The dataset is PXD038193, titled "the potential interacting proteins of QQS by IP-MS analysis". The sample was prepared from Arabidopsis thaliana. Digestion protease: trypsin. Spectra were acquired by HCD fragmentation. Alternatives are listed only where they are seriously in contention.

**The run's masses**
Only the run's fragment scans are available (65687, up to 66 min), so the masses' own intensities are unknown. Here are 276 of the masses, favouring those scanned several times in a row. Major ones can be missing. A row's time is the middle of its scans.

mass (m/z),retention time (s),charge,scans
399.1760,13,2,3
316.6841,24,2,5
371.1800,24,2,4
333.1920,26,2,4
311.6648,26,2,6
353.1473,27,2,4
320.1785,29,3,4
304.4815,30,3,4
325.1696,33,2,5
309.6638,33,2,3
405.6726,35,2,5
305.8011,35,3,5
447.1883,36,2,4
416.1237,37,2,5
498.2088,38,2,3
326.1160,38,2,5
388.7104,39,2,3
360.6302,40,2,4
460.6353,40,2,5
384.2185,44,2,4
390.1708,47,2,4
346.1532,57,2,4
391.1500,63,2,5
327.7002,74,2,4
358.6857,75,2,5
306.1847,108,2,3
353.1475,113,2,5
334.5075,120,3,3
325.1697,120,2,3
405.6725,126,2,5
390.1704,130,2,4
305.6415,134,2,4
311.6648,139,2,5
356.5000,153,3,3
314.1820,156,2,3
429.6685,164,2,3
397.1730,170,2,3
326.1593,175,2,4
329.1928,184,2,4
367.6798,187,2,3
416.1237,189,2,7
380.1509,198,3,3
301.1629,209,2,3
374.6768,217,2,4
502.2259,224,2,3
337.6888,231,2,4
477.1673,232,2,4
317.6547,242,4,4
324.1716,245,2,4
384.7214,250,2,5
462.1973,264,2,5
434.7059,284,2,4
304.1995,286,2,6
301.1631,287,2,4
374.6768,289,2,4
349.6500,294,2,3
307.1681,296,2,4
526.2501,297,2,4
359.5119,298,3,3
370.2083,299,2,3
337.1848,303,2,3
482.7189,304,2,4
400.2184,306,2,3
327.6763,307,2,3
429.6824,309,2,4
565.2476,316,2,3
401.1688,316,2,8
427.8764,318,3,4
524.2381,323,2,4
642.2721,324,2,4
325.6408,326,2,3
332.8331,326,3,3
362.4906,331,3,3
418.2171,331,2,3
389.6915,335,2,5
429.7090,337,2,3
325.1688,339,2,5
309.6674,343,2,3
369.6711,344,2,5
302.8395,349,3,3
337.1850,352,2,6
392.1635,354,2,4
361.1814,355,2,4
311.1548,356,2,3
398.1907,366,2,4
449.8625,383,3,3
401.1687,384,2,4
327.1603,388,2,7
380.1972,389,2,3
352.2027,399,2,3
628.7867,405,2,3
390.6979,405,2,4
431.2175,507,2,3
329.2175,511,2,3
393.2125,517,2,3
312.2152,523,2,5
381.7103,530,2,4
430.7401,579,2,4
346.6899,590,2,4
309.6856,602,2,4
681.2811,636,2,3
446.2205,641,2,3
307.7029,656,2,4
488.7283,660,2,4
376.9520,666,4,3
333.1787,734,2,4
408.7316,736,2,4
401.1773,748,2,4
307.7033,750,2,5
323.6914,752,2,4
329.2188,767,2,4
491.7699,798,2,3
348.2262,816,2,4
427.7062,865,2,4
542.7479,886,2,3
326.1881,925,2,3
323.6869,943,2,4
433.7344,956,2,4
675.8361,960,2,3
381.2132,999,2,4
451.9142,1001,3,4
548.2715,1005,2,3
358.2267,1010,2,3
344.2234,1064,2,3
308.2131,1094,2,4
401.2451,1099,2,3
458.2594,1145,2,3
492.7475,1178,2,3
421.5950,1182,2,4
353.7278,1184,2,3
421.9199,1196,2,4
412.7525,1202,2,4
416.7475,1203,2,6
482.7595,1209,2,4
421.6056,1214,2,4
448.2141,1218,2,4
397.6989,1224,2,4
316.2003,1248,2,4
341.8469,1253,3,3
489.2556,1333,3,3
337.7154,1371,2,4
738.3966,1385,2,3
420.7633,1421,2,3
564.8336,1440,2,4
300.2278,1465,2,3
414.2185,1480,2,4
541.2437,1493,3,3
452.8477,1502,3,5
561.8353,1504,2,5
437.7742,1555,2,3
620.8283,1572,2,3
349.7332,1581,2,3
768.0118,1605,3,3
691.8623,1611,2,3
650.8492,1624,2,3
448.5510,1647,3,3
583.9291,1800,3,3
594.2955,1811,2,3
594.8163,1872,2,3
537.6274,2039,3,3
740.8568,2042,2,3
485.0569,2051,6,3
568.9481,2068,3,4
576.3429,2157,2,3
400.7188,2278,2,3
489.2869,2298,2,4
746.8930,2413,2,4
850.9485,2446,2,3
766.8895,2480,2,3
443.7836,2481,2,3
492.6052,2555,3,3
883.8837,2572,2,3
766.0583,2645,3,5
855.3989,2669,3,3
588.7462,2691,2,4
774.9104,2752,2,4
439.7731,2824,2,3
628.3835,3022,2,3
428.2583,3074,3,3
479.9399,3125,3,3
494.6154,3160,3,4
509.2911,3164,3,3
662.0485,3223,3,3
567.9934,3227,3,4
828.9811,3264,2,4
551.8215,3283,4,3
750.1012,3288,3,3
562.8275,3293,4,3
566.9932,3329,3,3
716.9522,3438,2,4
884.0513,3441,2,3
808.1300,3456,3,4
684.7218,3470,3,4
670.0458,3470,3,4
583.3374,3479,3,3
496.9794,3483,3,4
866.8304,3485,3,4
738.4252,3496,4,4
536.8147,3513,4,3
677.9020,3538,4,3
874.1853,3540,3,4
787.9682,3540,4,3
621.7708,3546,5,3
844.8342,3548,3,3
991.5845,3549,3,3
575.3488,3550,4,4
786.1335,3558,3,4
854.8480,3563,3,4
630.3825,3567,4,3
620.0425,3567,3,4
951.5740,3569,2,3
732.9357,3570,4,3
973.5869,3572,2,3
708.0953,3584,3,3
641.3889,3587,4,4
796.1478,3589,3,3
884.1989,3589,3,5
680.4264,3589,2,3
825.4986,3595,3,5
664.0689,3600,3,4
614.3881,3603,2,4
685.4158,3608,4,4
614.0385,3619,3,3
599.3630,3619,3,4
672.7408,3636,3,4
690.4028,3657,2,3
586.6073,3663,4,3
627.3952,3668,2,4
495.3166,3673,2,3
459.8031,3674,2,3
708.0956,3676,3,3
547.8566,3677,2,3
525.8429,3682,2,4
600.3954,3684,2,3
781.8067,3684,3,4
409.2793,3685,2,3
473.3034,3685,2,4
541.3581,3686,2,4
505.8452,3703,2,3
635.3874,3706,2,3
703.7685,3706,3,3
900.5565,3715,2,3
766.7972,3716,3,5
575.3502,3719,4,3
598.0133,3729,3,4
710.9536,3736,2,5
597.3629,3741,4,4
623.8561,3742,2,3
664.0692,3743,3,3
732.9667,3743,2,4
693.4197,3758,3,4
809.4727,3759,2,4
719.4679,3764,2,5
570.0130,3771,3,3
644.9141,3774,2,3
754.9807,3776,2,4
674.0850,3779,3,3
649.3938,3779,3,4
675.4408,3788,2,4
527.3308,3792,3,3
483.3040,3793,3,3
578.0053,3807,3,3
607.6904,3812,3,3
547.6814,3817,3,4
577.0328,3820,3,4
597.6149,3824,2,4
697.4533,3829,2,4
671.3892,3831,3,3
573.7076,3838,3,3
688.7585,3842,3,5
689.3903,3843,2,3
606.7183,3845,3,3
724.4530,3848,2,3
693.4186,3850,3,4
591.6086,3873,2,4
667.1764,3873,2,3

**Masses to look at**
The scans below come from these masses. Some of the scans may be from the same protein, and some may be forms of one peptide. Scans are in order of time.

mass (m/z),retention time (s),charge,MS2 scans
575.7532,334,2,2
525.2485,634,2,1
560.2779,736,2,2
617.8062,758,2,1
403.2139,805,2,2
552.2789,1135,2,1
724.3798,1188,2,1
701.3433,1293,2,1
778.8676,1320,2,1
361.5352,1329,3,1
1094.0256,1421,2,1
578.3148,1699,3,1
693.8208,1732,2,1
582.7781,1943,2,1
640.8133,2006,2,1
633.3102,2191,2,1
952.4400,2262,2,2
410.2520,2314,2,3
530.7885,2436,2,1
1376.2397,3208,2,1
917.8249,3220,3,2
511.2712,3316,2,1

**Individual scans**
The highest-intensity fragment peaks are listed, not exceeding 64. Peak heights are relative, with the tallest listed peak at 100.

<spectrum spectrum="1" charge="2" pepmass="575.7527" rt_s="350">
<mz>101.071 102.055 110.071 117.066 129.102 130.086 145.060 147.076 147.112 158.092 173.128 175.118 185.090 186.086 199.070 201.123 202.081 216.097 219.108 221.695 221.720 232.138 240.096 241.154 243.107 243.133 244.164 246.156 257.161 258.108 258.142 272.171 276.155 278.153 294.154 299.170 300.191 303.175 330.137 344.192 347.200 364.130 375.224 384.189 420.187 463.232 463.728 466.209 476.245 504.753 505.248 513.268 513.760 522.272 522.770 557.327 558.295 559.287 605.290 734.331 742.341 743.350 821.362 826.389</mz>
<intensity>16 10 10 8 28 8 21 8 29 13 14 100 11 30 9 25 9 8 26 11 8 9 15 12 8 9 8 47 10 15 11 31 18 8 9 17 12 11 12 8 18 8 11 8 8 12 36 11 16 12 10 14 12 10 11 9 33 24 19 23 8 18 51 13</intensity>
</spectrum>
Peak labels: none
ID: unknown

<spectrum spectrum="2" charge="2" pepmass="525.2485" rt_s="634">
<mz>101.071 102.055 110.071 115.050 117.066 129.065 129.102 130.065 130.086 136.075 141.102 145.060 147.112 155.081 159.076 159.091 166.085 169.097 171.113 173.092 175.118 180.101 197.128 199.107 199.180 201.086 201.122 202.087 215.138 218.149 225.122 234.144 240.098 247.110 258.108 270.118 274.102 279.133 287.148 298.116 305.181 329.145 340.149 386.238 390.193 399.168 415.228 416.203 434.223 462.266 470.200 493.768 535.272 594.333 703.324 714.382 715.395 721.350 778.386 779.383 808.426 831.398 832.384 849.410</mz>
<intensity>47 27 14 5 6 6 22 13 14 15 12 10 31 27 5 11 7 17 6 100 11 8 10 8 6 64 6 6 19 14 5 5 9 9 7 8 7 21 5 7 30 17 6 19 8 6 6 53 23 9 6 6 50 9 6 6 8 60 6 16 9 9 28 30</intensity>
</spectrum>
Peak labels: immonium Q = 101.071; immonium E = 102.055; y1-H2O = 129.102; y1-NH3 = 130.086; y1 = 147.112; int(SA) = 159.076; immonium W = 159.091; a2 = 173.092; b2 = 201.086; y2-NH3 = 201.122; b2 M+1 = 202.087; y2 = 218.149; int(EQ-H2O) = 240.098; int(EQ) = 258.108; y3 = 305.181; b3 = 329.145; y7-H2O 2+ = 416.203; y4 = 434.223; y5 = 535.272; y6 = 721.350; y7-H2O = 831.398; y7-NH3 = 832.384; y7 = 849.410
ID: AEQWTESAK (confident, 99%)

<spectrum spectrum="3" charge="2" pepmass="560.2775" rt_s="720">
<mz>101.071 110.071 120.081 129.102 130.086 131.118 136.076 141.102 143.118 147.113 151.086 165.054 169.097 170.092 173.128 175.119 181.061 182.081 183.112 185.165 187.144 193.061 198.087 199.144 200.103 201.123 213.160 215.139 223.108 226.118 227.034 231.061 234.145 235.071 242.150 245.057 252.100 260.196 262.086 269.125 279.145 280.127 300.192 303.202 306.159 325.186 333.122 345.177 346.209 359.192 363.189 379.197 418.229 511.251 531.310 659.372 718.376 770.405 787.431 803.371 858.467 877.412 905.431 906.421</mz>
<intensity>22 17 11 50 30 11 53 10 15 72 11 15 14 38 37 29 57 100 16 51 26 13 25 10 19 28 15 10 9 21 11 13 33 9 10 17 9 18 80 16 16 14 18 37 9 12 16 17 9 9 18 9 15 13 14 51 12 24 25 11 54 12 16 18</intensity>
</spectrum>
Peak labels: immonium Q = 101.071; y1-H2O = 129.102; y1-NH3 = 130.086; y1 = 147.113; b2-CH4SO = 198.087; int(GAL) = 242.150; b2-NH3 = 245.057; b2 = 262.086; b3-CH4SO = 269.125; y3 = 303.202; b3 = 333.122; y4 = 418.229; y5 = 531.310; y7 = 659.372; y8-NH3 = 770.405; y8 = 787.431; y9 = 858.467
ID: NM[Oxidation]AQGALDGVK (confident, 99%)

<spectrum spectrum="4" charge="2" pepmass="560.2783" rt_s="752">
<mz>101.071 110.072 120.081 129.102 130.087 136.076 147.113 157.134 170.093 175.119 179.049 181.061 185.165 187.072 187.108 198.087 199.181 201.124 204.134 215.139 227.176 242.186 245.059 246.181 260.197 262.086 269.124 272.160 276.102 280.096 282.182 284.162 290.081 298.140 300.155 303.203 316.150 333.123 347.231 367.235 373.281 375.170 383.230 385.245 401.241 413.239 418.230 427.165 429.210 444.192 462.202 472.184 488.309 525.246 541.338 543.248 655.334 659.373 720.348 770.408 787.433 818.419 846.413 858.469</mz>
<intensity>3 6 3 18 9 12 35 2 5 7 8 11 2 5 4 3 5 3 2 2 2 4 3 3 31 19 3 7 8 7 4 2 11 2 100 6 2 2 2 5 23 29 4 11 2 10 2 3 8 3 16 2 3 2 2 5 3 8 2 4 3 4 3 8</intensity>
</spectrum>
Same precursor as scan 3. The peaks in common include scan 3's b2, b3, y1, y3, y4, y7, y8 and y9.
Peak labels: immonium Q = 101.071; y1-H2O = 129.102; y1-NH3 = 130.087; y1 = 147.113; b2-CH4SO = 198.087; b2-NH3 = 245.059; y2 = 246.181; b2 = 262.086; b3-CH4SO = 269.124; y3 = 303.203; b3 = 333.123; y4 = 418.230; b6-CH4SO = 525.246; y7 = 659.373; y8-NH3 = 770.408; y8 = 787.433; y9 = 858.469
ID: NM[Oxidation]AQGALDGVK (confident, 99%)

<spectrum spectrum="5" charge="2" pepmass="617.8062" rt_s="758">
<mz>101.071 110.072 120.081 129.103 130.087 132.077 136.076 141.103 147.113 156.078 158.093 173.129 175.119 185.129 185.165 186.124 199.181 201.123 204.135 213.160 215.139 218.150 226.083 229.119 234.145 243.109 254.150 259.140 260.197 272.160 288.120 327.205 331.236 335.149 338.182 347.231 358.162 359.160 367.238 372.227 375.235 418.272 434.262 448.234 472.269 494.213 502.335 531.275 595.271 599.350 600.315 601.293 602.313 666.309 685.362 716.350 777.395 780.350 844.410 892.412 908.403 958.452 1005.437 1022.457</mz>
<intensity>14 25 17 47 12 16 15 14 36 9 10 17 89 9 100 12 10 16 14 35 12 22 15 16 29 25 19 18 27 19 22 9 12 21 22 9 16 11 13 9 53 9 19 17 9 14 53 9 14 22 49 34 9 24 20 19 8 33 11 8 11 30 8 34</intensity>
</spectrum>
Peak labels: immonium Q = 101.071; y1-NH3 = 158.093; y1 = 175.119; a2 = 185.165; b2 = 213.160; b3 = 327.205; y2 = 335.149; y3 = 448.234; y4-CH4SO = 531.275; y4 = 595.271; y5-CH4SO = 602.313; y5 = 666.309; y6-CH4SO = 716.350; y6 = 780.350; y7-CH4SO = 844.410; y7 = 908.403; y8-CH4SO = 958.452; y8-NH3 = 1005.437; y8 = 1022.457
ID: LVNQNAM[Oxidation]LC[Carbamidomethyl]R (confident, 99%)

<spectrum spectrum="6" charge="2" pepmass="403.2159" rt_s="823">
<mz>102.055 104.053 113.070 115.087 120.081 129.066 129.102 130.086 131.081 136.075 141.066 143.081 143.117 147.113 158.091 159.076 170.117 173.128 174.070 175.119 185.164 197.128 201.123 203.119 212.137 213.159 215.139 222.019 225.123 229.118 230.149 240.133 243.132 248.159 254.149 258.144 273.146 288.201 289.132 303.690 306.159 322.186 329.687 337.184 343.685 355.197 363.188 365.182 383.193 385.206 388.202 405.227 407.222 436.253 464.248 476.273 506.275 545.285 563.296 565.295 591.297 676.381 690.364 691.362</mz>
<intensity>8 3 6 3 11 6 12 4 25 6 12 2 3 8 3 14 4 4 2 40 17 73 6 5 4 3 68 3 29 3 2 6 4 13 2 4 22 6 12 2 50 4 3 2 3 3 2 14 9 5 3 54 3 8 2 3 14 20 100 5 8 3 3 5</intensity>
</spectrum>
Peak labels: a1 = 102.055; immonium M = 104.053; int(GT-CO) = 131.081; int(GT-H2O) = 141.066; y1-NH3 = 158.091; int(GT) = 159.076; int(TV-CO) = 173.128; y1 = 175.119; int(TV) = 201.123; a2 = 215.139; b2-H2O = 225.123; int(GTV-H2O) = 240.133; b2 = 243.132; int(GTV) = 258.144; y5-H2O 2+ = 273.146; y2-NH3 = 289.132; y2 = 306.159; y6-H2O 2+ = 329.687; b4-H2O = 383.193; y3-NH3 = 388.202; y3 = 405.227; y4 = 506.275; y5-H2O = 545.285; y5 = 563.296; y6 = 676.381
ID: ELGTVMR (fairly confident, 95%)

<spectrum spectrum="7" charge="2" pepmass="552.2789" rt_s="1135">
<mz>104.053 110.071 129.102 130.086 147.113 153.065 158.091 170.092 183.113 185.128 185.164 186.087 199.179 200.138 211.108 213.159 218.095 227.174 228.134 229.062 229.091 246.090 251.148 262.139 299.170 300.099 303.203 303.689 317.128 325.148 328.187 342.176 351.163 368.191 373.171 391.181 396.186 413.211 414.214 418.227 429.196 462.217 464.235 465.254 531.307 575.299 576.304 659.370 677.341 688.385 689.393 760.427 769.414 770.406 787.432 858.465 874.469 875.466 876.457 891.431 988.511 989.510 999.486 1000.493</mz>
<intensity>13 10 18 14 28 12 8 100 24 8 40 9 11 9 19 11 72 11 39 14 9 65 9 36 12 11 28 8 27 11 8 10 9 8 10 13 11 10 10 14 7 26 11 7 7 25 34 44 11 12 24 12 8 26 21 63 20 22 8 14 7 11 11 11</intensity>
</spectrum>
Against scan 3, the neutral mass is about 16.00 Da lighter. The peaks in common include scan 3's y1, y3, y4, y5, y7, y8 and y9. Shifted by that mass: that scan's b2 to 246.090, b3 to 317.128.
Peak labels: immonium M = 104.053; y1-H2O = 129.102; y1-NH3 = 130.086; y1 = 147.113; a2 = 218.095; b2-NH3 = 229.062; b2 = 246.090; b3-NH3 = 300.099; y3 = 303.203; b3 = 317.128; y4 = 418.227; y5 = 531.307; y7 = 659.370; y8-H2O = 769.414; y8-NH3 = 770.406; y8 = 787.432; y9 = 858.465; y10 = 989.510
ID: NMAQGALDGVK (confident, 99%)
Apparently also in the isolation window: LNNAILAEDK (2+), giving b2 = 228.134; y2 = 262.139; b3 = 342.176; y3 = 391.181; b4 = 413.211; y4 = 462.217; y5 = 575.299; y6 = 688.385

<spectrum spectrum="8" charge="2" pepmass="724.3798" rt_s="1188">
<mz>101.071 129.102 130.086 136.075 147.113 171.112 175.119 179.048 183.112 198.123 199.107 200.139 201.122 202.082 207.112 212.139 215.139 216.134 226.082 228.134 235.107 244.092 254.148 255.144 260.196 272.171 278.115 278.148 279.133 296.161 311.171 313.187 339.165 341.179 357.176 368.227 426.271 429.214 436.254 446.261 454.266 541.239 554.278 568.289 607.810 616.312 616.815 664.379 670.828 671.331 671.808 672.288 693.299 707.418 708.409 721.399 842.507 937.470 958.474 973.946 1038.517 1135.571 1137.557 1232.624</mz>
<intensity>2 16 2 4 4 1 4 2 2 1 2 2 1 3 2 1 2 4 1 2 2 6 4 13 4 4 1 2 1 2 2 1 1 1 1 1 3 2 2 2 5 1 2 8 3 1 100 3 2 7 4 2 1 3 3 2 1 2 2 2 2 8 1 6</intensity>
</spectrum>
Peak labels: y1 = 175.119; b2-H2O = 198.123; b2-NH3 = 199.107; b2 = 216.134; b3-NH3 = 296.161; b3 = 313.187; y10 2+ = 568.289; y11-H2O 2+ = 607.810; y11 2+ = 616.815; y6 = 721.399; y8 = 937.470; y9 = 1038.517; y10 = 1135.571; y11 = 1232.624
ID: SKPPTSEFVNVSR (confident, 99%)

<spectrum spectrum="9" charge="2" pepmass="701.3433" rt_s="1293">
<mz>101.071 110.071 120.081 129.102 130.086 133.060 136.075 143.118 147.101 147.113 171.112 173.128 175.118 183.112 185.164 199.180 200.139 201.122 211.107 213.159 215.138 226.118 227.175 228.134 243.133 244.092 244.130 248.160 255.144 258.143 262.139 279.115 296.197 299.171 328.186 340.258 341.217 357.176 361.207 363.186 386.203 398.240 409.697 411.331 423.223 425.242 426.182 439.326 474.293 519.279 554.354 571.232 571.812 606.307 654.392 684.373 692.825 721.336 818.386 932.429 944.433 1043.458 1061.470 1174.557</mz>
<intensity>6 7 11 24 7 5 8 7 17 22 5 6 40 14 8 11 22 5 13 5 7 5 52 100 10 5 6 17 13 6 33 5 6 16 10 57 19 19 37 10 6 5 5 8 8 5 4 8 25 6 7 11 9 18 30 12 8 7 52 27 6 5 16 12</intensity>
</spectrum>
Peak labels: y1-H2O = 129.102; y1-NH3 = 130.086; y1 = 147.113; a2 = 200.139; b2-NH3 = 211.107; int(SGV-H2O) = 226.118; b2 = 228.134; int(SGV) = 244.130; y2 = 248.160; b3 = 341.217; int(NLE) = 357.176; y3 = 363.186; y8 2+ = 409.697; y5 = 519.279; int(PDSGVD) = 571.232; y6 = 606.307; parent-NH3 2+ = 692.825; y7 = 721.336; y8 = 818.386; y9 = 932.429; y10-H2O = 1043.458; y10 = 1061.470; y11 = 1174.557
ID: INLENPDSGVDTK (confident, 99%)

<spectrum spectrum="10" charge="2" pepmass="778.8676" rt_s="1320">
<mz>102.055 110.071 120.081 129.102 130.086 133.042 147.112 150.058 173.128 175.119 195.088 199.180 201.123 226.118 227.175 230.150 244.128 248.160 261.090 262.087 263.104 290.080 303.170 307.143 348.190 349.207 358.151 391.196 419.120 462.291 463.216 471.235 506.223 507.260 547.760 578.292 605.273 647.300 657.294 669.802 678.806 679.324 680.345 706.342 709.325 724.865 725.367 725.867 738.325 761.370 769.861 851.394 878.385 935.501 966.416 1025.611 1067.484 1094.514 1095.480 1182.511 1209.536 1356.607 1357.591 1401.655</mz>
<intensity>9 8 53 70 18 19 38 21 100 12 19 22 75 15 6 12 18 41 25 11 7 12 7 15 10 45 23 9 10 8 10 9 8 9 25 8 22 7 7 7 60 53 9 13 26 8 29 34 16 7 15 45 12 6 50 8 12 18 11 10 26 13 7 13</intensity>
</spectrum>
Peak labels: immonium F = 120.081; y1-H2O = 129.102; y1-NH3 = 130.086; immonium C(cam) = 133.042; y1 = 147.112; a2 = 173.128; b2 = 201.123; y2-H2O = 230.150; int(DK) = 244.128; y2 = 248.160; int(FD) = 263.104; b3 = 348.190; y3 = 349.207; int(FDK) = 391.196; y4 = 462.291; b4 = 463.216; int(FDKD) = 506.223; y10 2+ = 547.760; y11 2+ = 605.273; y12-H2O 2+ = 669.802; y12 2+ = 678.806; b6 = 706.342; parent-H2O 2+ = 769.861; y8 = 851.394; b8 = 878.385; y9 = 966.416; y10 = 1094.514; y11 = 1209.536; y12 = 1356.607
ID: SLFDKDGDGC[Carbamidomethyl]ITTK (confident, 99%)

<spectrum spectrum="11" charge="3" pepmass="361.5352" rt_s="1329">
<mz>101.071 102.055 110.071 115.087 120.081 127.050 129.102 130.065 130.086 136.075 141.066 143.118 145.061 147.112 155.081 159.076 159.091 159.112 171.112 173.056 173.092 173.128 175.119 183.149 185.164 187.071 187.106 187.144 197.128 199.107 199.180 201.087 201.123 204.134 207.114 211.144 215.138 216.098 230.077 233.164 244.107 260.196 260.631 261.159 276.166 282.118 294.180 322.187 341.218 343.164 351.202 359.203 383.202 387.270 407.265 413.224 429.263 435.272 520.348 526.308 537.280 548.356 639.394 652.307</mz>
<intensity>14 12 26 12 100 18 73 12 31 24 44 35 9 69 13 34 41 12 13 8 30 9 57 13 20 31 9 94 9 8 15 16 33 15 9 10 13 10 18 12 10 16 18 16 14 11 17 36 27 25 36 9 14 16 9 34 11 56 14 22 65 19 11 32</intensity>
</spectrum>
Peak labels: immonium H = 110.071; y1 = 175.119; a2 = 187.144; b2-H2O = 197.128; y3 2+ = 207.114; b2 = 215.138; y2 = 276.166; y3 = 413.224; y4 = 526.308; y5 = 639.394
ID: TINDLIHTR (confident, 99%)

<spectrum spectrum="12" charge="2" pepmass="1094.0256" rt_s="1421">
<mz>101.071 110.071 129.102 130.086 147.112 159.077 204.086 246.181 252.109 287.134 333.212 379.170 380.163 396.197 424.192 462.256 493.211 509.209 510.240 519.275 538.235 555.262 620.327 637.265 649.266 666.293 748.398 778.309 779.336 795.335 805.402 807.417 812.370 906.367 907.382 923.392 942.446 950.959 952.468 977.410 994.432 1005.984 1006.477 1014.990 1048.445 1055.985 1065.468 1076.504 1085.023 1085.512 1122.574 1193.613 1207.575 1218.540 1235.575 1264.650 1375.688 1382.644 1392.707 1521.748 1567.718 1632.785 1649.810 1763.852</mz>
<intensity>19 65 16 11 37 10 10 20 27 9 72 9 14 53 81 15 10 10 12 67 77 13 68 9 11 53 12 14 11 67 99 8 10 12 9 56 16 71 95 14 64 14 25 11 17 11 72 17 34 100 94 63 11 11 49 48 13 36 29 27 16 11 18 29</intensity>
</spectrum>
Peak labels: immonium Q = 101.071; immonium H = 110.071; y1-H2O = 129.102; y1-NH3 = 130.086; y1 = 147.112; b2 = 159.077; y2 = 246.181; int(HN) = 252.109; b3 = 287.134; y3 = 333.212; a4 = 396.197; b4 = 424.192; y4 = 462.256; int(HNQE) = 509.209; a5 = 510.240; y5 = 519.275; b5 = 538.235; y6 = 620.327; b6-NH3 = 649.266; b6 = 666.293; b7-NH3 = 778.309; b7 = 795.335; y8 = 805.402; b8-NH3 = 906.367; b8 = 923.392; y18-NH3 2+ = 942.446; y18 2+ = 950.959; y9 = 952.468; b9-NH3 = 977.410; b9 = 994.432; y19-H2O 2+ = 1005.984; y19-NH3 2+ = 1006.477; y19 2+ = 1014.990; b10-NH3 = 1048.445; b10 = 1065.468; parent-H2O 2+ = 1085.023; parent-NH3 2+ = 1085.512; y11 = 1122.574; y12 = 1193.613; a12 = 1207.575; b12-NH3 = 1218.540; b12 = 1235.575; y13 = 1264.650; y14-NH3 = 1375.688; b13 = 1382.644; y14 = 1392.707; y15 = 1521.748; b15 = 1567.718; y16-NH3 = 1632.785; y16 = 1649.810; y17 = 1763.852
ID: SAQHNQEQAAGLFGQTGESVK (confident, 99%)

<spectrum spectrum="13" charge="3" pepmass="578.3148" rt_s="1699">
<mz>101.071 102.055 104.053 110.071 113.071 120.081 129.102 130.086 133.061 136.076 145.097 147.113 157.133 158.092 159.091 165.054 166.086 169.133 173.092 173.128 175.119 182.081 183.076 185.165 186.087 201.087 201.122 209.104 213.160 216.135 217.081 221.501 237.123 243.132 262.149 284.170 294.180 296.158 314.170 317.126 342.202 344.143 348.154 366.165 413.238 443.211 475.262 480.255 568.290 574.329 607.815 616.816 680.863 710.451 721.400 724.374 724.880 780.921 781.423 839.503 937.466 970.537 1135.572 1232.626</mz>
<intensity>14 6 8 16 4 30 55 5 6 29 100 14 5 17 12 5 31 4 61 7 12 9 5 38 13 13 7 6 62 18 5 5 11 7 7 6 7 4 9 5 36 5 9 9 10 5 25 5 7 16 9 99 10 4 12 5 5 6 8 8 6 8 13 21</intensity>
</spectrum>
Against scan 8, the neutral mass is about 285.18 Da heavier. Recurring here: scan 8's y1, y6, y8, y10, y10 2+, y11 and y11 2+.
Peak labels: immonium E = 102.055; immonium F = 120.081; a2 = 145.097; y1-NH3 = 158.092; b2 = 173.092; int(LS-CO) = 173.128; y1 = 175.119; int(LS) = 201.122; int(SK) = 216.135; int(SE) = 217.081; y2 = 262.149; int(PPT) = 296.158; y4 = 475.262; y10 2+ = 568.290; y5 = 574.329; y11-H2O 2+ = 607.815; y11 2+ = 616.816; y12 2+ = 680.863; y6 = 721.400; y13 2+ = 724.374; y13 2+ M+1 = 724.880; y14 2+ = 780.921; y14 2+ M+1 = 781.423; y8 = 937.466; y10 = 1135.572; y11 = 1232.626
ID: TALSKPPTSEFVNVSR (confident, 99%)

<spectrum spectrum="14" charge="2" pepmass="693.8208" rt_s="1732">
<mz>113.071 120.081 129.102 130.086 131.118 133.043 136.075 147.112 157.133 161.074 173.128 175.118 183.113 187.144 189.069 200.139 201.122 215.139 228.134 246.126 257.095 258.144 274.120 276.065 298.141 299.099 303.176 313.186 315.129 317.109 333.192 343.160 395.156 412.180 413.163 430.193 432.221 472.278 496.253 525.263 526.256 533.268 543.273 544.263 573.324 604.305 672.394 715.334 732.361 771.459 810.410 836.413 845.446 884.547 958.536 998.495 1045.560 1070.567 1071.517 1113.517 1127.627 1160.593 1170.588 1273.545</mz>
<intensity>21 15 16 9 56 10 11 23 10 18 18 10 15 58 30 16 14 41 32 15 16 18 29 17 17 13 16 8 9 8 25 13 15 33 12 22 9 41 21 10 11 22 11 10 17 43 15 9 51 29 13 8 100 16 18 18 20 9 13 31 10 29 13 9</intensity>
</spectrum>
Peak labels: y1-H2O = 129.102; y1-NH3 = 130.086; immonium C(cam) = 133.043; immonium Y = 136.075; y1 = 147.112; a2 = 246.126; b2 = 274.120; y2 = 333.192; y3 = 496.253; y6 = 810.410; y8 = 998.495; y9 = 1113.517; y10 = 1273.545
ID: LC[Carbamidomethyl]DSTNSLYWK (confident, 99%)

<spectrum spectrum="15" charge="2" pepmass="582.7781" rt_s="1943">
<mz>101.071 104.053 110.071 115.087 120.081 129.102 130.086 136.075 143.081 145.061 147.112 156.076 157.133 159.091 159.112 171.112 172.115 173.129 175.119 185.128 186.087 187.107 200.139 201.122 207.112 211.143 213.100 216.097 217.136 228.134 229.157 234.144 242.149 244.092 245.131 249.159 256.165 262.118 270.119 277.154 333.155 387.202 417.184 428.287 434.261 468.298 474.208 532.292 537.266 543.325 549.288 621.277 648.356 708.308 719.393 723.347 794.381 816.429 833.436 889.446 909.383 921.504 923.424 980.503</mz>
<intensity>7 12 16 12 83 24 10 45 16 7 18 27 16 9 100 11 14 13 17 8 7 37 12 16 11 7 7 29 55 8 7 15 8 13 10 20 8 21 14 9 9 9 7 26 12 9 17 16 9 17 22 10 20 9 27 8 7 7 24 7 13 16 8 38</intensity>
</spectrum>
Peak labels: immonium H = 110.071; a2 = 115.087; immonium F = 120.081; b2 = 143.081; y1 = 156.076; y2 = 213.100; b3 = 256.165; int(GFG) = 262.118; y3 = 270.119; y4 = 417.184; y5 = 474.208; y6 = 621.277; y7 = 708.308; y9 = 909.383
ID: AALSNSFGFGGH (confident, 99%)

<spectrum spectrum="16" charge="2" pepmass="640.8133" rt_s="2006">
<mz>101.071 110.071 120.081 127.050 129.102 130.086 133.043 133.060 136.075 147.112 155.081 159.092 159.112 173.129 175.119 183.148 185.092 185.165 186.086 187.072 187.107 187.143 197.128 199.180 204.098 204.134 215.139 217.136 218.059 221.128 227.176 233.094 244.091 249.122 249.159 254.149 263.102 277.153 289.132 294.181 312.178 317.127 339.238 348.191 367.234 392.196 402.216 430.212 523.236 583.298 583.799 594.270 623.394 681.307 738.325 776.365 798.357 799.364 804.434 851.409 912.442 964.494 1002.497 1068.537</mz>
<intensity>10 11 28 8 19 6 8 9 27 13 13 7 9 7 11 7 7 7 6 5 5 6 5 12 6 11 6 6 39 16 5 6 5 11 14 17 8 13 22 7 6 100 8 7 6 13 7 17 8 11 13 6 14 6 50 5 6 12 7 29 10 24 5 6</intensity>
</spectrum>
Peak labels: y1-H2O = 129.102; y1-NH3 = 130.086; a1 = 133.043; y1 = 147.112; int(LI-CO) = 199.180; b2 = 218.059; int(LI) = 227.176; a3 = 289.132; b3 = 317.127; y4 = 392.196; a4 = 402.216; b4 = 430.212; y5 = 523.236; y6 = 594.270; y7 = 681.307; y8 = 738.325; y9 = 851.409; y10 = 964.494
ID: C[Carbamidomethyl]GVLIGSAMGGMK (confident, 99%)

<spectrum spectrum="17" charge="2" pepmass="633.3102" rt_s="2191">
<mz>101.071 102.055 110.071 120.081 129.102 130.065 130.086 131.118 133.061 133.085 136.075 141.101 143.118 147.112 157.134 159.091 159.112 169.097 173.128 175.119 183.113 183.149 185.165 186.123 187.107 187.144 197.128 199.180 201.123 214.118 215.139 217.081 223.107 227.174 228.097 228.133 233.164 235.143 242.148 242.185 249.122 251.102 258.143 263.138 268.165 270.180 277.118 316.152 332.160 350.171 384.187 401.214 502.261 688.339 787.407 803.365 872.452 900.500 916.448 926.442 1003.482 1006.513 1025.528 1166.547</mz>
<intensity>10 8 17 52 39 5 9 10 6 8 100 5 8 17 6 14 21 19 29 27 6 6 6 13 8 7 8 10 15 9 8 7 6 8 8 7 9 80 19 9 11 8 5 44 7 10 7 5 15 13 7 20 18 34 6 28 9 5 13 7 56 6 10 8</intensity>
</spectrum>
Peak labels: immonium E = 102.055; immonium Y = 136.075; immonium W = 159.091; int(SL-CO) = 173.128; y1 = 175.119; int(SL-H2O) = 183.113; int(SL) = 201.123; int(YS-CO) = 223.107; a2 = 235.143; int(YS) = 251.102; b2 = 263.138; int(SLD) = 316.152; b3-H2O = 332.160; b3 = 350.171; y3-NH3 = 384.187; y3 = 401.214; y4 = 502.261; y5 = 688.339; y6 = 803.365; y7 = 916.448; y8 = 1003.482; y9 = 1166.547
ID: VYSLDWTPER (confident, 99%)

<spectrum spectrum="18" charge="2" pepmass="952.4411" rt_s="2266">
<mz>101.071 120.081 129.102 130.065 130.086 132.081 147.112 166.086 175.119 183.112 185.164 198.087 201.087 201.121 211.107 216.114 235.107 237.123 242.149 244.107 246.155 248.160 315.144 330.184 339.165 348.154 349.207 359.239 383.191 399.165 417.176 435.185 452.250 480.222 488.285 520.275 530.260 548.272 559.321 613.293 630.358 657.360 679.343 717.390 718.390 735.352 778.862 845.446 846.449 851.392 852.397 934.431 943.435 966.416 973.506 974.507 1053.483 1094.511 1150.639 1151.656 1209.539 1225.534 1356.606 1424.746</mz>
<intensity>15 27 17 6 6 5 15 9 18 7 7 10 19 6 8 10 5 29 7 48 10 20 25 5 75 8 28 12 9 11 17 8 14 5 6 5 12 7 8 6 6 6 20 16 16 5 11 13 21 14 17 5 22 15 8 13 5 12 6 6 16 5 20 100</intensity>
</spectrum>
Against scan 10, the neutral mass is about 347.15 Da heavier. Shared peaks include scan 10's y1, y2, y3, y8, y9, y10, y11 and y12. Moved by the same mass, divided by the ion's charge: scan 10's b2 to 548.272 (b5 here), b6 to 1053.483 (b9 here), b8 to 1225.534 (b11 here), y11 2+ to 778.862 (y14 2+ here), y12 2+ to 852.397 (y15 2+ here).
Peak labels: immonium F = 120.081; y1-H2O = 129.102; y1-NH3 = 130.086; y1 = 147.112; b2 = 201.087; y2 = 248.160; b3 = 348.154; y3 = 349.207; b4-H2O = 417.176; b4 = 435.185; a5 = 520.275; b5-H2O = 530.260; b5 = 548.272; y6 = 679.343; y13 2+ = 735.352; y14 2+ = 778.862; y8 = 851.392; y15 2+ = 852.397; parent-H2O 2+ = 943.435; y9 = 966.416; b9 = 1053.483; y10 = 1094.511; y11 = 1209.539; b11 = 1225.534; y12 = 1356.606
ID: EAFSLFDKDGDGC[Carbamidomethyl]ITTK (confident, 99%)

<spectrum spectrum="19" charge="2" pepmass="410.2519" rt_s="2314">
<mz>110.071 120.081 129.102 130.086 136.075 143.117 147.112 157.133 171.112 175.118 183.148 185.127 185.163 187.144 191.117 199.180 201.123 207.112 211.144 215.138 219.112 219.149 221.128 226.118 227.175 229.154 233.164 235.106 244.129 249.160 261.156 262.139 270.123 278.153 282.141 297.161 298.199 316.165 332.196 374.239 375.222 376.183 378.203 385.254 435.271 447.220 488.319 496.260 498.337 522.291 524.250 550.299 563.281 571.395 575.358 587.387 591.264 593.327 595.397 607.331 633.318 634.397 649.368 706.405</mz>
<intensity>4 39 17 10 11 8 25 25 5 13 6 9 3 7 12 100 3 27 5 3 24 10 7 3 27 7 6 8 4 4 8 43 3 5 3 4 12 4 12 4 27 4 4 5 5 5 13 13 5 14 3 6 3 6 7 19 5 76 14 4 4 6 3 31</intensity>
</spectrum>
Peak labels: none
ID: unassigned

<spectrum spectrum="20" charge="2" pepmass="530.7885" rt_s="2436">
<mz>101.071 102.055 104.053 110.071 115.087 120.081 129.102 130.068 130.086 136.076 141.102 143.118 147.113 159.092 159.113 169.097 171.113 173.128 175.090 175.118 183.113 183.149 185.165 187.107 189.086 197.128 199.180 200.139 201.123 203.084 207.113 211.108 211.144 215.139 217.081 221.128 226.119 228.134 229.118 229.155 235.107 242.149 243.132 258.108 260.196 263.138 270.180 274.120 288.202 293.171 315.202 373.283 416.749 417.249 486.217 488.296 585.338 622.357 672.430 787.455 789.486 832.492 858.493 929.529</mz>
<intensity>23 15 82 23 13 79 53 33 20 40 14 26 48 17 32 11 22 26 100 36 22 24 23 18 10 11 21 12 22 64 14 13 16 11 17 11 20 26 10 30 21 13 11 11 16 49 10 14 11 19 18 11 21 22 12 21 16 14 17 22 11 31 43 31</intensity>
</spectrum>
Peak labels: immonium M = 104.053; y1-H2O = 129.102; y1-NH3 = 130.086; y1 = 147.113; a2 = 175.090; b2 = 203.084; int(AAD) = 258.108; y2 = 260.196; b3 = 274.120; y3 = 373.283; y6 = 672.430; y7 = 787.455; y8 = 858.493; y9 = 929.529
ID: MAADAIDLLK (confident, 99%)

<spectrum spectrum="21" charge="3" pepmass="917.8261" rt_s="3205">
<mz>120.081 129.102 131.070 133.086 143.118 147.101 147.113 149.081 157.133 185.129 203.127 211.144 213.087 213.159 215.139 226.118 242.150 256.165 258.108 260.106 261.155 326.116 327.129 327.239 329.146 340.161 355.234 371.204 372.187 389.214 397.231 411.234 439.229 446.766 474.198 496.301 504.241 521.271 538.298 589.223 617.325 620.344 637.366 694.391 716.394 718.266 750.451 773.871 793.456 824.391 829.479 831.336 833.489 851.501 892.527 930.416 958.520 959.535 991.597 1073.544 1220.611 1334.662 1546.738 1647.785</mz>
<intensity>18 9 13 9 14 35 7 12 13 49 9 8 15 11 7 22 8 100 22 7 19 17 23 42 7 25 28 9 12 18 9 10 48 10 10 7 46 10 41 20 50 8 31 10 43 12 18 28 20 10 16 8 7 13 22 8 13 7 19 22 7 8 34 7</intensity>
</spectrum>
Peak labels: immonium F = 120.081; y1-H2O = 129.102; y1 = 147.113; a2 = 157.133; b2 = 185.129; int(PD) = 213.087; int(VL) = 213.159; int(LT) = 215.139; int(PQ) = 226.118; int(AAV) = 242.150; b3 = 256.165; y2 = 261.155; int(PDN) = 327.129; a4 = 327.239; int(PQN) = 340.161; b4 = 355.234; y3-H2O = 371.204; y3-NH3 = 372.187; y3 = 389.214; int(VPQN) = 439.229; int(PDNF) = 474.198; y4 = 504.241; int(PQNVV) = 538.298; int(PDNFD) = 589.223; y5 = 617.325; int(PQNVVV) = 637.366; b7 = 694.391; y6 = 716.394; int(PDNFDE) = 718.266; y13 2+ = 773.871; b8 = 793.456; y14 2+ = 824.391; y7 = 829.479; b9 = 892.527; y8 = 958.520; b10 = 991.597; y9 = 1073.544; y10 = 1220.611; y11 = 1334.662; y13 = 1546.738; y14 = 1647.785
ID: LAAVPQNVVVLTPDNFDEIVLDQNK (confident, 99%)

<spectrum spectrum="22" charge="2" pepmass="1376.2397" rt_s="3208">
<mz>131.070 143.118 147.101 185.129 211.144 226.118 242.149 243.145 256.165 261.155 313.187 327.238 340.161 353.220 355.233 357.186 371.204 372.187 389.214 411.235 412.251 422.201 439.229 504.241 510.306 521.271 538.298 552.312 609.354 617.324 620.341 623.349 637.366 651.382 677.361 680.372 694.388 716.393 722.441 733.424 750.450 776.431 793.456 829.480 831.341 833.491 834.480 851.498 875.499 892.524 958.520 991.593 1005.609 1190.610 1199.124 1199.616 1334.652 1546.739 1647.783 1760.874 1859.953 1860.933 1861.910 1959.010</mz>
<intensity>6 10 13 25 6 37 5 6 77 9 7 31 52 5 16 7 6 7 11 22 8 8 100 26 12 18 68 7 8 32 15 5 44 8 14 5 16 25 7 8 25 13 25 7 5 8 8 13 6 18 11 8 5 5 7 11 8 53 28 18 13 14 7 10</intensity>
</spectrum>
The same neutral mass as scan 21, at another charge and at about the same time. Recurring here: scan 21's y4, y5, y6, y7, y8, y11, y13 and y14.
Peak labels: b2 = 185.129; int(PQ) = 226.118; int(AAV) = 242.149; y2-H2O = 243.145; b3 = 256.165; y2 = 261.155; int(NVV) = 313.187; a4 = 327.238; int(PQN) = 340.161; b4 = 355.233; y3-H2O = 371.204; y3-NH3 = 372.187; y3 = 389.214; int(VPQN) = 439.229; y4 = 504.241; int(PQNVV) = 538.298; y5 = 617.324; int(PQNVVV) = 637.366; b7-NH3 = 677.361; b7 = 694.388; y6 = 716.393; b8-NH3 = 776.431; b8 = 793.456; y7 = 829.480; b9-NH3 = 875.499; b9 = 892.524; y8 = 958.520; b10 = 991.593; y21-NH3 2+ = 1190.610; y21 2+ = 1199.124; y21 2+ M+1 = 1199.616; y11 = 1334.652; y13 = 1546.739; y14 = 1647.783; y15 = 1760.874; y16 = 1859.953; y17 = 1959.010
ID: LAAVPQNVVVLTPDNFDEIVLDQNK (confident, 99%)

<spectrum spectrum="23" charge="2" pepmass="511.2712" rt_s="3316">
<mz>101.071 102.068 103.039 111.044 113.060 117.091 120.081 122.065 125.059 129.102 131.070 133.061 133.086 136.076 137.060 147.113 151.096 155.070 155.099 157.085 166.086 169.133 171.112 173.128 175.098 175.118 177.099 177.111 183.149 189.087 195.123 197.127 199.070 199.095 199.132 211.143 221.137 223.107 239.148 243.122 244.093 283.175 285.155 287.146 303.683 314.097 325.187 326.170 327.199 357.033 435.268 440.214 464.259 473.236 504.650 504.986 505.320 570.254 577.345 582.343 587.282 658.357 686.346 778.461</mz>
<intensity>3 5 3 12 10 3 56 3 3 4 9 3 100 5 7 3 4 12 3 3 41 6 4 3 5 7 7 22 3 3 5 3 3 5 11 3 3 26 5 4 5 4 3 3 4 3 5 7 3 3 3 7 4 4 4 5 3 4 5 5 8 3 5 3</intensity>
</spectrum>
Peak labels: immonium F = 120.081; y1 = 166.086; y2 = 223.107; b3 = 325.187; int(PID) = 326.170; b4 = 440.214; int(PIDF) = 473.236; b5-NH3 = 570.254; b5 = 587.282; a6 = 658.357; b6 = 686.346
ID: NPIDFVLGF (confident, 99%)

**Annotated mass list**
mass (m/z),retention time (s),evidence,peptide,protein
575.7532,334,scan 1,unknown,-
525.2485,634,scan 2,AEQWTESAK,UNE15 (A0A384KL48)
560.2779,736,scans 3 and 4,NM[Oxidation]AQGALDGVK,UNE15 (A0A384KL48)
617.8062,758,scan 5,LVNQNAM[Oxidation]LC[Carbamidomethyl]R,G-patch domain-containing protein (Q9FNN4)
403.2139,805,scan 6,ELGTVMR,CAM1 (or a close relative)
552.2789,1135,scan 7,NMAQGALDGVK,UNE15 (A0A384KL48)
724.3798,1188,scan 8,SKPPTSEFVNVSR,At2g18110
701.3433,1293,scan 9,INLENPDSGVDTK,KAS2
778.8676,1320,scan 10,SLFDKDGDGC[Carbamidomethyl]ITTK,CAM1 (or a close relative)
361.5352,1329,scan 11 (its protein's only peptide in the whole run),TINDLIHTR,SYCO (rests on one peptide)
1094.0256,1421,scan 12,SAQHNQEQAAGLFGQTGESVK,UNE15 (A0A384KL48)
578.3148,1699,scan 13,TALSKPPTSEFVNVSR,At2g18110
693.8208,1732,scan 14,LC[Carbamidomethyl]DSTNSLYWK,VHA-C
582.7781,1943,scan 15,AALSNSFGFGGH,KAS2
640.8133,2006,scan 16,C[Carbamidomethyl]GVLIGSAMGGMK,KAS2
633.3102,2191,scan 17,VYSLDWTPER,GB1
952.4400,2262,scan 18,EAFSLFDKDGDGC[Carbamidomethyl]ITTK,CAM1 (or a close relative)
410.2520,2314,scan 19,unknown,-
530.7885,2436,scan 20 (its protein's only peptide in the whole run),MAADAIDLLK,HISN1A (rests on one peptide)
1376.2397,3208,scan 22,LAAVPQNVVVLTPDNFDEIVLDQNK,PDIL2-1
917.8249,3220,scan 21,LAAVPQNVVVLTPDNFDEIVLDQNK,PDIL2-1
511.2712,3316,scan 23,NPIDFVLGF,F13I12.120

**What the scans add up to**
- Scans 2, 3, 4, 7 and 12: 3 peptides of UNE15 (AXX17_At4g15410, A0A384KL48). These scans cover residues 19-27 and 69-100 of its 109 residues.
- Scans 6, 10 and 18: 3 peptides of Calmodulin-1 (CAM1, P0DH95). These scans cover residues 15-38 of its 149 residues. Each could also come from a close relative.
- Scans 8 and 13: 2 peptides of Elongation factor 1-delta 2 (At2g18110, Q9SI20). These scans cover residues 40-55 of its 231 residues.
- Scans 9, 15 and 16: 3 peptides of 3-oxoacyl-[acyl-carrier-protein] synthase II, chloroplastic (KAS2, Q9C9P4). These scans cover residues 230-242, 494-506 and 520-531 of its 541 residues.